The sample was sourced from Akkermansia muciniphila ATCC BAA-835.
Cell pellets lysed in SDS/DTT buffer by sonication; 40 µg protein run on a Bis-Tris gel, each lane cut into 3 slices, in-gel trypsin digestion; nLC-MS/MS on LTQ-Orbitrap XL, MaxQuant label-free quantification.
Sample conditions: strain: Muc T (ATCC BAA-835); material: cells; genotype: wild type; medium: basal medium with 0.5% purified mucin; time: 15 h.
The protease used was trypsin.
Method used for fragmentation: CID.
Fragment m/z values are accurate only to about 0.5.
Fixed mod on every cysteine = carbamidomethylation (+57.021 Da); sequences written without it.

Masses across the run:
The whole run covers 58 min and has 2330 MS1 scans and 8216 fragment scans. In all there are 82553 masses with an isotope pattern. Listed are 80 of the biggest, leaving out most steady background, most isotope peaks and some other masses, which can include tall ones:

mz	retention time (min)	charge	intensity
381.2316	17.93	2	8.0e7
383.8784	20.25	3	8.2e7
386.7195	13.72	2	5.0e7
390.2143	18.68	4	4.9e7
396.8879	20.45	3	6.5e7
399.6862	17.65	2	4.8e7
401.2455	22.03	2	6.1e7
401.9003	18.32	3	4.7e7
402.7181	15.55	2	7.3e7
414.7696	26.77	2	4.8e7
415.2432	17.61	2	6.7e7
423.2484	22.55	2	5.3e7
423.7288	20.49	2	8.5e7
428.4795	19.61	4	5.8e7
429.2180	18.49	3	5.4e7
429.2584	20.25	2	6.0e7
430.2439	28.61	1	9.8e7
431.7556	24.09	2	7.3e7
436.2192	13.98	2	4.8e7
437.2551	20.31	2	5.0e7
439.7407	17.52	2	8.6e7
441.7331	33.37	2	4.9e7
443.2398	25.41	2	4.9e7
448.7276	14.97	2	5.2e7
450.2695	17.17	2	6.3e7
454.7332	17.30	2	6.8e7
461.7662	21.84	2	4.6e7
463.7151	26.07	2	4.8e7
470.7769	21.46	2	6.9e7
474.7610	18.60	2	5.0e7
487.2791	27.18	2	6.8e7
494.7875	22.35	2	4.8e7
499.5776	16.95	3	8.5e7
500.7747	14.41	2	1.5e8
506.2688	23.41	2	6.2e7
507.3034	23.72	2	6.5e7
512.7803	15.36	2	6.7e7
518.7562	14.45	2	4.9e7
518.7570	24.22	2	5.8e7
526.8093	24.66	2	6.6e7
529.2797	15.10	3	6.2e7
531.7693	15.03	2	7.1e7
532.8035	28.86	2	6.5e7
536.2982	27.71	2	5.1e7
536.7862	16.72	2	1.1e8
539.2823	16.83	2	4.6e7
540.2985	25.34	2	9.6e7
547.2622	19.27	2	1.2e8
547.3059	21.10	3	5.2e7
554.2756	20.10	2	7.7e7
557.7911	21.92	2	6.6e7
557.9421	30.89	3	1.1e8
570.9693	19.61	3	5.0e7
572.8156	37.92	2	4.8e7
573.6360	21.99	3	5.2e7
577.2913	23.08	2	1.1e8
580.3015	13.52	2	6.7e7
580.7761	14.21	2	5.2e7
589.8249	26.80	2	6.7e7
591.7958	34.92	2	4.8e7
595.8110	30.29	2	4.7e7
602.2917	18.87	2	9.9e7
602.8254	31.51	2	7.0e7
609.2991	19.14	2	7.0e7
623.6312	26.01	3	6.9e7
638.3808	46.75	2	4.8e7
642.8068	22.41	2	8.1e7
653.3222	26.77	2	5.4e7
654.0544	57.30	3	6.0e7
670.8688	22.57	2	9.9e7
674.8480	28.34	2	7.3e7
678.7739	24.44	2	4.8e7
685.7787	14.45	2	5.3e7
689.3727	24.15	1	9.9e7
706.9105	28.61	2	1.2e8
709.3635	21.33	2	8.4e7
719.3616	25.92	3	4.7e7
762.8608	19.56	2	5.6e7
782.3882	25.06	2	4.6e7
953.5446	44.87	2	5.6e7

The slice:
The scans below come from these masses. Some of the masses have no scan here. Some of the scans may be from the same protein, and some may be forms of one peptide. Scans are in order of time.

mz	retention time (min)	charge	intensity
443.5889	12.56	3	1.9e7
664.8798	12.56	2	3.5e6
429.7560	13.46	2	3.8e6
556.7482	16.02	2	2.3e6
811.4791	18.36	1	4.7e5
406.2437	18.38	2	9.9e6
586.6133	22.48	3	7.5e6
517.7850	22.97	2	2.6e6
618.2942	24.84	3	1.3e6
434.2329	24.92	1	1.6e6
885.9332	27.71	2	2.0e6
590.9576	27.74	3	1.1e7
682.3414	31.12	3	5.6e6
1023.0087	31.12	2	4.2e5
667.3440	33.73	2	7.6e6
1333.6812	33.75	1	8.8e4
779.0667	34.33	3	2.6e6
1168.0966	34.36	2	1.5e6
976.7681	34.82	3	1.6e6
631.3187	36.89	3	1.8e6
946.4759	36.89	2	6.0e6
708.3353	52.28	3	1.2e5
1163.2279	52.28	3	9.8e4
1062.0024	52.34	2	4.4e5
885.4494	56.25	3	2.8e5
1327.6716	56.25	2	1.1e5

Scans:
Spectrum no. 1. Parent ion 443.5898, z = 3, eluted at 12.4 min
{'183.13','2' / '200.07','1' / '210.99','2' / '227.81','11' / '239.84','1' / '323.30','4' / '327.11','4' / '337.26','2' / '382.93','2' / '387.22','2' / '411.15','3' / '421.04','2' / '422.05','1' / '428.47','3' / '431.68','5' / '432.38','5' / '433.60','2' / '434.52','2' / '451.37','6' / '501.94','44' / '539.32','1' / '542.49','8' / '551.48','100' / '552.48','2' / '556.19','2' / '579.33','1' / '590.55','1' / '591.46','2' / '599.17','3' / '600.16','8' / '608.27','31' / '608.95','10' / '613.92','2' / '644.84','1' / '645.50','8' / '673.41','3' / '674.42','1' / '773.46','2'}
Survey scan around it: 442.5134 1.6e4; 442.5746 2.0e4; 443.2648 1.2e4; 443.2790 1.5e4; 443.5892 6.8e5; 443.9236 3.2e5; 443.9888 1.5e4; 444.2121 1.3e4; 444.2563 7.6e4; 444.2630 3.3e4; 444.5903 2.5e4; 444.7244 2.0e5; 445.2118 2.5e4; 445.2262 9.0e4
Interpretation: INVTQKPSGVSAK
Confidence: 99%
Annotated peaks:
645.50 → y7+
323.30 → y7++
451.37 → y9++
501.94 → y10++
551.48 → y11++
608.27 → y12++
327.11 → b3+
428.47 → b4+
542.49 → y11-H2O++
600.16 → y12-NH3++
210.99 → b2-NH3+
411.15 → b4-NH3+

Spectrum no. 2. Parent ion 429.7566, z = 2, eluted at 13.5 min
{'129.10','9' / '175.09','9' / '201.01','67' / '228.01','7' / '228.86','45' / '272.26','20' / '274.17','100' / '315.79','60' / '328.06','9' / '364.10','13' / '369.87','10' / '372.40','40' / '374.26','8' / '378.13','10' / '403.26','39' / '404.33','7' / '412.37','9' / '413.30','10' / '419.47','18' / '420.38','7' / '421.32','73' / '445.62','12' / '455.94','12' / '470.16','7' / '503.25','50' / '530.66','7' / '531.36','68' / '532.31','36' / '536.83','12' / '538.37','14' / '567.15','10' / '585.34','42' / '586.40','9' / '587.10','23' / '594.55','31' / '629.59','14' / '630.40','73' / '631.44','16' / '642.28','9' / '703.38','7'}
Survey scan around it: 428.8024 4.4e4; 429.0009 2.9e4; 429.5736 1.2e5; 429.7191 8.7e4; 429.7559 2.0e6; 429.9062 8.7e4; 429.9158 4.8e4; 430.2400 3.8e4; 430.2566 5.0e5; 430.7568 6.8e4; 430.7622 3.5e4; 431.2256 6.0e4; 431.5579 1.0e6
Interpretation: DIVKEVR
Confidence: 99%
Annotated peaks:
175.09 → y1+
274.17 → y2+
403.26 → y3+
531.36 → y4+
630.40 → y5+
315.79 → y5++
372.40 → y6++
328.06 → b3+
228.86 → b4++
585.34 → b5+
201.01 → a2+
404.33 → y3+ isotope
586.40 → b5+ isotope
631.44 → y5+ isotope

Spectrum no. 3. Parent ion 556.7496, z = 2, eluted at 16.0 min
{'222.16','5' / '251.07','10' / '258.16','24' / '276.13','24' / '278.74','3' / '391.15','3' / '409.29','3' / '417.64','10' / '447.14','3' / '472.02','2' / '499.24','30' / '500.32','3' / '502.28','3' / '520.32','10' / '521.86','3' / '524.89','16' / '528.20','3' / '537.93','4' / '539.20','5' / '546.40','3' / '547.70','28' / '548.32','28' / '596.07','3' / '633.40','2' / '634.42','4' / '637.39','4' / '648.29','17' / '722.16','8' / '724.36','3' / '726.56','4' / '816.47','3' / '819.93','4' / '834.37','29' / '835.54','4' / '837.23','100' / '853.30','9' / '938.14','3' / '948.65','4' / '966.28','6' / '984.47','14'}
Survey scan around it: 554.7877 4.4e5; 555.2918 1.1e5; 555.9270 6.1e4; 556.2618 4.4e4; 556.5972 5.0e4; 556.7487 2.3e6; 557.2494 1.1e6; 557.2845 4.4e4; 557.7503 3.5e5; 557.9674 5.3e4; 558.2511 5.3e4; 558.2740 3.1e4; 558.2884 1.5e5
Interpretation: DYWKEDEK
Confidence: 99%
Annotated peaks:
276.13 → y2+
391.15 → y3+
520.32 → y4+
648.29 → y5+
834.37 → y6+
417.64 → y6++
499.24 → y7++
722.16 → b5+
837.23 → b6+
966.28 → b7+
258.16 → y2-H2O+
502.28 → y4-H2O+
816.47 → y6-H2O+
447.14 → b3-H2O+
251.07 → a2+
547.70 → precursor-H2O++
835.54 → y6+ isotope

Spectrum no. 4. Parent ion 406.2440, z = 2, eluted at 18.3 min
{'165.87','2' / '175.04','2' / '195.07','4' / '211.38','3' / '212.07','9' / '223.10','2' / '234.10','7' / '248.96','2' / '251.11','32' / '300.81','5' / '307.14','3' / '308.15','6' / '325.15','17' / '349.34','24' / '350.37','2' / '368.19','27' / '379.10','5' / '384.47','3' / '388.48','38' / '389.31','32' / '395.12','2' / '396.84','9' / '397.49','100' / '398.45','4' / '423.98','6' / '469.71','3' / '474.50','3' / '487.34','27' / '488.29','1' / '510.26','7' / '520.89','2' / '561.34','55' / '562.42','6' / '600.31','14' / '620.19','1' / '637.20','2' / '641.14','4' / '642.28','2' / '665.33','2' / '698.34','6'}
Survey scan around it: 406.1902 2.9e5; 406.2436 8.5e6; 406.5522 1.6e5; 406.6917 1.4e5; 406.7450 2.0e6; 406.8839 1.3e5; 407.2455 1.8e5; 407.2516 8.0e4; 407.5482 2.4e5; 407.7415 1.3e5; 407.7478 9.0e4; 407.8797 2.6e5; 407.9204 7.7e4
Interpretation: NPLVNVR
Confidence: 99%
Annotated peaks:
388.48 → y3+
487.34 → y4+
600.31 → y5+
300.81 → y5++
349.34 → y6++
212.07 → b2+
325.15 → b3+
637.20 → b6+
195.07 → b2-NH3+
307.14 → b3-H2O+
308.15 → b3-NH3+
510.26 → a5+
397.49 → precursor-H2O++
488.29 → y4+ isotope

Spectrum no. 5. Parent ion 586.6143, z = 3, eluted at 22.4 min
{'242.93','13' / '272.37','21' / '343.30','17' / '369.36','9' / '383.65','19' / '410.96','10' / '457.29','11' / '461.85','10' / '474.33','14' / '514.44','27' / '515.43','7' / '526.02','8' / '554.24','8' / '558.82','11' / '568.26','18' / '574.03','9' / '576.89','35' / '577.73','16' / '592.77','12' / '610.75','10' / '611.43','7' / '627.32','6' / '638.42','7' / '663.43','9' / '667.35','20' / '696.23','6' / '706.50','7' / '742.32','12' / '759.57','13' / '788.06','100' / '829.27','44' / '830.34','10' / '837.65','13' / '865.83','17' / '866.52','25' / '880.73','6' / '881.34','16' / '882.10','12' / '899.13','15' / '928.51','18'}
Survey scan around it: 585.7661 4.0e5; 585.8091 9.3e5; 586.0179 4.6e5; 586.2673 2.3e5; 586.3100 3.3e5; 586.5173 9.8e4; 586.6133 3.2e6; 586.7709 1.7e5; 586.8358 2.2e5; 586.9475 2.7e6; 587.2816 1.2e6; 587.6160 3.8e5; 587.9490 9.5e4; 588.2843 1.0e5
Interpretation: AKPDEYFYGGGVQNGR
Confidence: 60%
Other possibilities: another sequence or form (40%)
Annotated peaks:
474.33 → y4+
457.29 → y4-NH3+

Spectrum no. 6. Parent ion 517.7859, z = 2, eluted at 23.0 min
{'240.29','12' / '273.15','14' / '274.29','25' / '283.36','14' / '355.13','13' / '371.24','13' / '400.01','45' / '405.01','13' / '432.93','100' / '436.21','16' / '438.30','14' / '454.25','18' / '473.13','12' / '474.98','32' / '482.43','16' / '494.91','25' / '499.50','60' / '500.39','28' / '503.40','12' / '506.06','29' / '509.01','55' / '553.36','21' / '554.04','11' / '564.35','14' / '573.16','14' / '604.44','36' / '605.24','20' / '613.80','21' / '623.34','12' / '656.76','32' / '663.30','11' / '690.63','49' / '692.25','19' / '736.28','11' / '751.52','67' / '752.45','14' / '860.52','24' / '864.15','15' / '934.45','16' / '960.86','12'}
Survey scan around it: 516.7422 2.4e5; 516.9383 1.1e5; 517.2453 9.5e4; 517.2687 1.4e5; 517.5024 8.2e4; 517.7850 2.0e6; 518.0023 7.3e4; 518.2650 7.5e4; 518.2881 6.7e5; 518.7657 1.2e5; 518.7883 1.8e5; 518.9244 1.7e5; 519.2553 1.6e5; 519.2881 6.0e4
Interpretation: GILFEDGKR
Confidence: 75%
Other possibilities: another sequence or form (25%)
Annotated peaks:
474.98 → y4+
604.44 → y5+
751.52 → y6+
432.93 → y7++
860.52 → b8+
509.01 → precursor-H2O++
752.45 → y6+ isotope

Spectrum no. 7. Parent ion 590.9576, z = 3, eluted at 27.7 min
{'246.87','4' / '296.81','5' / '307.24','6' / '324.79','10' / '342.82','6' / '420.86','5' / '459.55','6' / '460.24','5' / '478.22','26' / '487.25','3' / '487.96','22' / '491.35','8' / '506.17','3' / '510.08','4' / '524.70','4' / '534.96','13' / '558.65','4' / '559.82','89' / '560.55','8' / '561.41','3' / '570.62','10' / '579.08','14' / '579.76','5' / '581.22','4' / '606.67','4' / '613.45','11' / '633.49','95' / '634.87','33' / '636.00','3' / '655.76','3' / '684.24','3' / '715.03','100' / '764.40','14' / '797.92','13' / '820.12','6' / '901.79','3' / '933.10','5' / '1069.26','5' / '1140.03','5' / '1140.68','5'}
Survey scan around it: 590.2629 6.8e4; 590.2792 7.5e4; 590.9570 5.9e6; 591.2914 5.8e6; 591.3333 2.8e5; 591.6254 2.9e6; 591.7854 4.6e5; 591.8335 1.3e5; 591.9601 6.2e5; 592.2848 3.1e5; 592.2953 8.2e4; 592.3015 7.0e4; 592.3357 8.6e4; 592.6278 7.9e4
Interpretation: ENVYFYDRAPNLNR
Confidence: 99%
Annotated peaks:
613.45 → y5+
307.24 → y5++
684.24 → y6+
342.82 → y6++
420.86 → y7++
559.82 → y9++
633.49 → y10++
715.03 → y11++
764.40 → y12++
510.08 → y12+++
506.17 → b4+
579.76 → b9++
570.62 → b9-H2O++
478.22 → y8++ or a4+

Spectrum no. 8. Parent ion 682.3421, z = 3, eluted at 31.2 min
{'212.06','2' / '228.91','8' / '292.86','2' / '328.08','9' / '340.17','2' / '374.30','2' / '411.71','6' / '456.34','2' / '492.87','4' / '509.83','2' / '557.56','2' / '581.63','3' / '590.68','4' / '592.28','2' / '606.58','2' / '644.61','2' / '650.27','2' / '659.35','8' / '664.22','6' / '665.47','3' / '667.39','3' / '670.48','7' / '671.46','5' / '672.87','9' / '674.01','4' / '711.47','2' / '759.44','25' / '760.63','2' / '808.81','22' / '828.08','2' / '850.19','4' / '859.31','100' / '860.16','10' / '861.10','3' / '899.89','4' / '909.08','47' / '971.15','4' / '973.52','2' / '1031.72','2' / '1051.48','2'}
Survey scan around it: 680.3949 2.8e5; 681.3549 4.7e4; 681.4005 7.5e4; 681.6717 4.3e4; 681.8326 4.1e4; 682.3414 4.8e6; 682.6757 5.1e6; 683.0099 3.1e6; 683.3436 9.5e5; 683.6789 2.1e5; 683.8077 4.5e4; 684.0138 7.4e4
Interpretation: NNVTVTVHPAVGDFDGFQK
Confidence: 90%
Annotated peaks:
590.68 → y11++
659.35 → y12++
759.44 → y14++
808.81 → y15++
859.31 → y16++
909.08 → y17++
228.91 → b2+
328.08 → b3+

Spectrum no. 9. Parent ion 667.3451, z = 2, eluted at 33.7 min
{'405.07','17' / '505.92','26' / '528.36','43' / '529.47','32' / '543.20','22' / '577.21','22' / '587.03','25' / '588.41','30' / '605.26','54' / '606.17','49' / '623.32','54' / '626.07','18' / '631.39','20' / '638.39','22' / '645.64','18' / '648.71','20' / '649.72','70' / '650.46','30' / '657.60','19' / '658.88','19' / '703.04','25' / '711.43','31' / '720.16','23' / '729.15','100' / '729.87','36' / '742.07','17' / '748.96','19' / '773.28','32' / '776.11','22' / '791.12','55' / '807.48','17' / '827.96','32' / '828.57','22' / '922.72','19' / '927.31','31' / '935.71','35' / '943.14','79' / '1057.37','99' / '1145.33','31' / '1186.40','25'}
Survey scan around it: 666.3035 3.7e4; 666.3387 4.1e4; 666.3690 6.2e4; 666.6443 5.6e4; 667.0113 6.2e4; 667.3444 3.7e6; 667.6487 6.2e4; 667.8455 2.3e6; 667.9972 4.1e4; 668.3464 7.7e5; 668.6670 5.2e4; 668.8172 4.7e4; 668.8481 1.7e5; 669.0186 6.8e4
Interpretation: IYNDVDAPLWK
Confidence: 99%
Annotated peaks:
543.20 → y4+
729.15 → y6+
943.14 → y8+
1057.37 → y9+
505.92 → b4+
605.26 → b5+
720.16 → b6+
791.12 → b7+
587.03 → b5-H2O+
703.04 → b6-NH3+
773.28 → b7-H2O+
577.21 → a5+

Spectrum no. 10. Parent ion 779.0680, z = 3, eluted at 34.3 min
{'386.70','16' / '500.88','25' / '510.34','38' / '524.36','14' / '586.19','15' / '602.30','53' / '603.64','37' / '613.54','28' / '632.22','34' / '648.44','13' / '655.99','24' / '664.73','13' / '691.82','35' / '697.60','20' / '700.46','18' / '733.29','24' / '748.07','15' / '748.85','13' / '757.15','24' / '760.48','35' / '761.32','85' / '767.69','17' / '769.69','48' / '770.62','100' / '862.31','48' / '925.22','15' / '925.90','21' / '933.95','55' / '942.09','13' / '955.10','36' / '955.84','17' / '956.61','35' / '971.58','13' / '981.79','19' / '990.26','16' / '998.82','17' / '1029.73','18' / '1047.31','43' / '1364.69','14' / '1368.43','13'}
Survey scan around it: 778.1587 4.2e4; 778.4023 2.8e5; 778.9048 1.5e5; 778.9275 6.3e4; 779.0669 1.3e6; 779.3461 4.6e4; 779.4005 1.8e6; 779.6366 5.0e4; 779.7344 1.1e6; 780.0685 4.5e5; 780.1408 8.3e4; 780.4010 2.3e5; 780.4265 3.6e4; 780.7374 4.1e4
Interpretation: NGAIIPMANPSNNVSEINPNLR
Confidence: 90%
Annotated peaks:
613.54 → y5+
933.95 → y17++
990.26 → y18++
1047.31 → y19++
697.60 → b14++
862.31 → b17++

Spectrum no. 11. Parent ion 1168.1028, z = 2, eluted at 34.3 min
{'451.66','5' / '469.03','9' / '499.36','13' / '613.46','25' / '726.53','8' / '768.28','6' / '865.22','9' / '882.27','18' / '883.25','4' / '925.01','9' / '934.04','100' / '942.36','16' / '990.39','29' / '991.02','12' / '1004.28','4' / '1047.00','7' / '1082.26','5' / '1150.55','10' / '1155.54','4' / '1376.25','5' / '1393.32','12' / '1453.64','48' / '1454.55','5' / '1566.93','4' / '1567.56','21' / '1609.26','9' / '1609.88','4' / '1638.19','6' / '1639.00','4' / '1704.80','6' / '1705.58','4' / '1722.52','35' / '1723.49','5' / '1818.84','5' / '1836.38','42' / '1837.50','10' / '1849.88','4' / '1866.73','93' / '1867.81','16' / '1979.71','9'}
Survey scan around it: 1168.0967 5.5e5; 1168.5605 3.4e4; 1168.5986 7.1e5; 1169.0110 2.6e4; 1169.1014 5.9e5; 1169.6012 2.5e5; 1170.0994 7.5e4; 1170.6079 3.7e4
The same neutral mass as scan 10, in a different charge state and at about the same time. The peaks in common include scan 10's y5+, y17++, y18++ and y19++.
Interpretation: NGAIIPMANPSNNVSEINPNLR
Confidence: 99%
Annotated peaks:
499.36 → y4+
613.46 → y5+
726.53 → y6+
942.36 → y8+
1155.54 → y10+
1453.64 → y13+
1567.56 → y14+
1866.73 → y17+
934.04 → y17++
1979.71 → y18+
990.39 → y18++
1047.00 → y19++
1082.26 → y20++
469.03 → b5+
768.28 → b8+
882.27 → b9+
1393.32 → b14+
1722.52 → b17+
1849.88 → y17-NH3+
925.01 → y17-H2O++
865.22 → b9-NH3+
1704.80 → b17-H2O+
1818.84 → b18-H2O+
883.25 → b9+ isotope
1454.55 → y13+ isotope
1723.49 → b17+ isotope
1867.81 → y17+ isotope

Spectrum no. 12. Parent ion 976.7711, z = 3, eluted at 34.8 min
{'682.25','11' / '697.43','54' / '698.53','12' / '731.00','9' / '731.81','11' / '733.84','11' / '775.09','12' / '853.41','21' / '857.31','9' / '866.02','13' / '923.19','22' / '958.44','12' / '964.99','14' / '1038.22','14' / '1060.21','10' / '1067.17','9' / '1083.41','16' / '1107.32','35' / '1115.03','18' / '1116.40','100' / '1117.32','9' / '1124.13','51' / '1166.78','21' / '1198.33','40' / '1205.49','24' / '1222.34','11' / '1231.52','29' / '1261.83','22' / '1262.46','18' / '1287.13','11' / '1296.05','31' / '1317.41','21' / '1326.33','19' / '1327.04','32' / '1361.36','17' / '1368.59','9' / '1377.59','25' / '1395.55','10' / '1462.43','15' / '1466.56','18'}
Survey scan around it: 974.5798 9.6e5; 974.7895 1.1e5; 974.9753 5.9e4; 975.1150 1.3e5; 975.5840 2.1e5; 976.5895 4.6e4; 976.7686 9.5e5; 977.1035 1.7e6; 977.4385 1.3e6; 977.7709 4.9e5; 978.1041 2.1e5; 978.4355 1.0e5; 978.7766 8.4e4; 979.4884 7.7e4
Interpretation: IYELYPHGSTSFATYDDDGVTEEYR
Confidence: 99%
Annotated peaks:
697.43 → y5+
853.41 → y7+
1083.41 → y9+
1198.33 → y10+
1361.36 → y11+
1462.43 → y12+
731.81 → y12++
1124.13 → y20++
1205.49 → y21++
1261.83 → y22++
1327.04 → y23++
682.25 → b5+
1060.21 → b9+
1395.55 → b12+
1466.56 → b13+
733.84 → b13++
866.02 → b15++
923.19 → b16++
1038.22 → b18++
1067.17 → b19++
1116.40 → b20++
1166.78 → b21++
1231.52 → b22++
1296.05 → b23++
1115.03 → y20-H2O++
1107.32 → b20-H2O++
1287.13 → b23-H2O++
1368.59 → b24-H2O++
1377.59 → b24++ or b12-H2O+

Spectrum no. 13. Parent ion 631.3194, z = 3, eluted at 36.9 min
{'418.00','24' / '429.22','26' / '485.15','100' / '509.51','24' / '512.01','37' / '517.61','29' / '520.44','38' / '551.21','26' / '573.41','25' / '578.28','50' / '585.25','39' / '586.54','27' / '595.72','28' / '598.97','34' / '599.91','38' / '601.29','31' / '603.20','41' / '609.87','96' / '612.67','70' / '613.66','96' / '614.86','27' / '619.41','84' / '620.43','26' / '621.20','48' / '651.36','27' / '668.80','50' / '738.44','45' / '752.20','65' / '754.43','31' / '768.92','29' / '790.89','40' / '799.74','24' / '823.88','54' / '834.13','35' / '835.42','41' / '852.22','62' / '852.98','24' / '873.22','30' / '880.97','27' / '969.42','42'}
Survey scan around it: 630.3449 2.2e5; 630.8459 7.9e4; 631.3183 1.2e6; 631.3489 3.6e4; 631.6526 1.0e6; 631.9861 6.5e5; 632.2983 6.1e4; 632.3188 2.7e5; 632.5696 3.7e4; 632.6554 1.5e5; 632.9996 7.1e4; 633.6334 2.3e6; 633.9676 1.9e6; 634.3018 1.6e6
Interpretation: IGGNSINLAEANSLEDFK
Confidence: 90%
Annotated peaks:
651.36 → y5+
738.44 → y6+
852.22 → y7+
429.22 → b5+
969.42 → b10+
485.15 → b10++
578.28 → b12++
621.20 → b13++
799.74 → b16++
873.22 → b17++
880.97 → y17-H2O++

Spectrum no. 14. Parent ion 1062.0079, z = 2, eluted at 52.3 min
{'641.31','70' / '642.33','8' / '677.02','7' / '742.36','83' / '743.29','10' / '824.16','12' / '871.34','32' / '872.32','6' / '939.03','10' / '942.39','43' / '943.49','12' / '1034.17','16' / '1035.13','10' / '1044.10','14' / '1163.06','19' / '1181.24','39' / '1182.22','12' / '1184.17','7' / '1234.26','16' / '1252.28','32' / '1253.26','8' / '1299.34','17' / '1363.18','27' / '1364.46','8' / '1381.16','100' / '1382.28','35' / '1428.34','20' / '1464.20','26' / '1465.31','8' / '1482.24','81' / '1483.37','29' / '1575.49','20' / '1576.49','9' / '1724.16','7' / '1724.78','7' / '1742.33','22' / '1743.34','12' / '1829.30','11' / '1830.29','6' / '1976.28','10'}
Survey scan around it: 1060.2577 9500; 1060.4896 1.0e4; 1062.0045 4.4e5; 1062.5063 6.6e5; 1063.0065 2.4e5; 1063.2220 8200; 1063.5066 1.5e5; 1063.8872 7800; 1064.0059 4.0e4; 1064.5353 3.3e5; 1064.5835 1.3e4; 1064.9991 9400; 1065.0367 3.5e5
Interpretation: GTEFLFEDLEAETPYSFK
Confidence: 90%
Annotated peaks:
641.31 → y5+
742.36 → y6+
871.34 → y7+
942.39 → y8+
1184.17 → y10+
1299.34 → y11+
1428.34 → y12+
1575.49 → y13+
824.16 → b7+
939.03 → b8+
1181.24 → b10+
1252.28 → b11+
1381.16 → b12+
1482.24 → b13+
1742.33 → b15+
677.02 → b6-H2O+
1034.17 → b9-H2O+
1234.26 → b11-H2O+
1363.18 → b12-H2O+
1364.46 → b12-NH3+
642.33 → y5+ isotope
743.29 → y6+ isotope
872.32 → y7+ isotope
943.49 → y8+ isotope
1035.13 → b9-H2O+ isotope
1182.22 → b10+ isotope
1253.26 → b11+ isotope
1382.28 → b12+ isotope
1483.37 → b13+ isotope
1576.49 → y13+ isotope
1743.34 → b15+ isotope

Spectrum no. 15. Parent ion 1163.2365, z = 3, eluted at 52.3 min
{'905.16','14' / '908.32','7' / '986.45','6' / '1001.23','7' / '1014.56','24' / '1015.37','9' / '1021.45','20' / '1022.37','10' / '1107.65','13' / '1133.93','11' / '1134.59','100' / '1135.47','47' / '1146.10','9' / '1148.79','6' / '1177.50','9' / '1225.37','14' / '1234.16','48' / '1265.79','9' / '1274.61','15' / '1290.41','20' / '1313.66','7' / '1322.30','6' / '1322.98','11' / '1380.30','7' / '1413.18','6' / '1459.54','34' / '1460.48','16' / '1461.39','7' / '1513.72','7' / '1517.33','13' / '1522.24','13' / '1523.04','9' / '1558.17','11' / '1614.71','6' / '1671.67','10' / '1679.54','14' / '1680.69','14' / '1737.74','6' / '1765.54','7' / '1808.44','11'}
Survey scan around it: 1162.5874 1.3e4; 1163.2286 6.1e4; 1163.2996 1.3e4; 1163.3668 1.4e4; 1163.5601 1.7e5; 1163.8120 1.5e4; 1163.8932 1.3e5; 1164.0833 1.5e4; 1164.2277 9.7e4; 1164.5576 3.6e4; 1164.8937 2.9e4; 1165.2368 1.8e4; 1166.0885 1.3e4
Interpretation: AHDMPLGWLLPNDGYGAGYGQTDTLDGNIANLK
Confidence: 90%
Annotated peaks:
1274.61 → y12+
1459.54 → y14+
1679.54 → y16+
986.45 → y19++
1014.56 → y20++
1177.50 → y23++
1234.16 → y24++
1290.41 → y25++
1517.33 → y29++
908.32 → b8+
1021.45 → b9+
1134.59 → b10+
1737.74 → b16+
1808.44 → b17+
905.16 → b17++
1107.65 → b21++
1265.79 → b24++
1322.98 → b25++
1380.30 → b26++
1522.24 → b29++
1558.17 → b30++
1614.71 → b31++
1671.67 → b32++
1148.79 → b22-H2O++
1313.66 → b25-H2O++
1225.37 → y24-NH3++ or y24-H2O++
1022.37 → b9+ isotope
1135.47 → b10+ isotope

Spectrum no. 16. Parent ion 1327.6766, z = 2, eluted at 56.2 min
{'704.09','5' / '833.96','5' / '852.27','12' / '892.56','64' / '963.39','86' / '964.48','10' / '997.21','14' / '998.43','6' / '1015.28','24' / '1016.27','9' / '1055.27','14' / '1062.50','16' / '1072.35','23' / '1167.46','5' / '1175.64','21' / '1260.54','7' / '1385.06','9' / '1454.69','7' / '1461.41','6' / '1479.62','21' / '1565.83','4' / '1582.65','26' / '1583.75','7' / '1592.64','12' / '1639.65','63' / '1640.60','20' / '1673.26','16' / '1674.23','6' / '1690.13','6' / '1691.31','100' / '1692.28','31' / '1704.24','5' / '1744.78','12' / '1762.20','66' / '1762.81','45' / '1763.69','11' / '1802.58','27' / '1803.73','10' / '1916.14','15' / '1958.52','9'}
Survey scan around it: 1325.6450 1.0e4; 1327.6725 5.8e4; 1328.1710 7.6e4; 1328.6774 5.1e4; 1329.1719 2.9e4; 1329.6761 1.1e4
Interpretation: ATQYQFLYGPYFLVAPVYQETR
Confidence: 90%
Annotated peaks:
892.56 → y7+
963.39 → y8+
1062.50 → y9+
1175.64 → y10+
1582.65 → y13+
1639.65 → y14+
1802.58 → y15+
1916.14 → y16+
852.27 → b7+
1015.28 → b8+
1072.35 → b9+
1479.62 → b12+
1592.64 → b13+
1762.81 → b15+
1565.83 → y13-NH3+
997.21 → b8-H2O+
1055.27 → b9-NH3+
1461.41 → b12-H2O+
1744.78 → b15-H2O+
964.48 → y8+ isotope
1016.27 → b8+ isotope
1583.75 → y13+ isotope
1640.60 → y14+ isotope
1763.69 → b15+ isotope
1803.73 → y15+ isotope

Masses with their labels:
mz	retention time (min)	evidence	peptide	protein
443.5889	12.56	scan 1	INVTQKPSGVSAK	Glycoside hydrolase family 31 (B2UQU9)
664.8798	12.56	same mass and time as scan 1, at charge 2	INVTQKPSGVSAK	Glycoside hydrolase family 31 (B2UQU9)
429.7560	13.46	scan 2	DIVKEVR	Glycoside hydrolase family 31 (B2UQU9)
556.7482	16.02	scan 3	DYWKEDEK	Glycoside hydrolase family 31 (B2UQU9)
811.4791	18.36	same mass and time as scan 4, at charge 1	NPLVNVR	Glycoside hydrolase family 31 (B2UQU9)
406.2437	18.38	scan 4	NPLVNVR	Glycoside hydrolase family 31 (B2UQU9)
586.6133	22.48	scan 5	AKPDEYFYGGGVQNGR (uncertain)	Glycoside hydrolase family 31 (B2UQU9), if the peptide is right
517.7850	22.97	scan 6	GILFEDGKR (uncertain)	Glycoside hydrolase family 31 (B2UQU9), if the peptide is right
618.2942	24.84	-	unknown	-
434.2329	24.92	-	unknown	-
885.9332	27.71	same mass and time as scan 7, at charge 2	ENVYFYDRAPNLNR	Glycoside hydrolase family 31 (B2UQU9)
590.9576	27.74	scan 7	ENVYFYDRAPNLNR	Glycoside hydrolase family 31 (B2UQU9)
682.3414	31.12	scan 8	NNVTVTVHPAVGDFDGFQK	Glycoside hydrolase family 31 (B2UQU9)
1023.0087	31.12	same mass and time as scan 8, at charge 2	NNVTVTVHPAVGDFDGFQK	Glycoside hydrolase family 31 (B2UQU9)
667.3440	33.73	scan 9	IYNDVDAPLWK	Glycoside hydrolase family 31 (B2UQU9)
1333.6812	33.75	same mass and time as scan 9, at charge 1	IYNDVDAPLWK	Glycoside hydrolase family 31 (B2UQU9)
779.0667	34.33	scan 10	NGAIIPMANPSNNVSEINPNLR	Glycoside hydrolase family 31 (B2UQU9)
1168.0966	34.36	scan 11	NGAIIPMANPSNNVSEINPNLR	Glycoside hydrolase family 31 (B2UQU9)
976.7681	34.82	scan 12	IYELYPHGSTSFATYDDDGVTEEYR	Glycoside hydrolase family 31 (B2UQU9)
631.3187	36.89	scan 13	IGGNSINLAEANSLEDFK	Glycoside hydrolase family 31 (B2UQU9)
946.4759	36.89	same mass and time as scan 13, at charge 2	IGGNSINLAEANSLEDFK	Glycoside hydrolase family 31 (B2UQU9)
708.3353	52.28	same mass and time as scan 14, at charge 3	GTEFLFEDLEAETPYSFK	Glycoside hydrolase family 31 (B2UQU9)
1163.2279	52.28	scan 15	AHDMPLGWLLPNDGYGAGYGQTDTLDGNIANLK	Glycoside hydrolase family 31 (B2UQU9)
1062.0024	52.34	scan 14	GTEFLFEDLEAETPYSFK	Glycoside hydrolase family 31 (B2UQU9)
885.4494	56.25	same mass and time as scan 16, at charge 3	ATQYQFLYGPYFLVAPVYQETR	Glycoside hydrolase family 31 (B2UQU9)
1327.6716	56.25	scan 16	ATQYQFLYGPYFLVAPVYQETR	Glycoside hydrolase family 31 (B2UQU9)

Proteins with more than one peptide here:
- Scans 1, 2, 3, 4, 7, 8, 9, 10, 11, 12, 13, 14, 15 and 16: 13 peptides of Glycoside hydrolase family 31 (Amuc_1008, B2UQU9). These scans cover residues 290-297, 341-373, 407-413, 514-520, 599-620, 653-663, 670-716, 733-751, 759-789, 792-805 and 905-922 of its 1311 residues. Scans 5 and 6 may belong here too.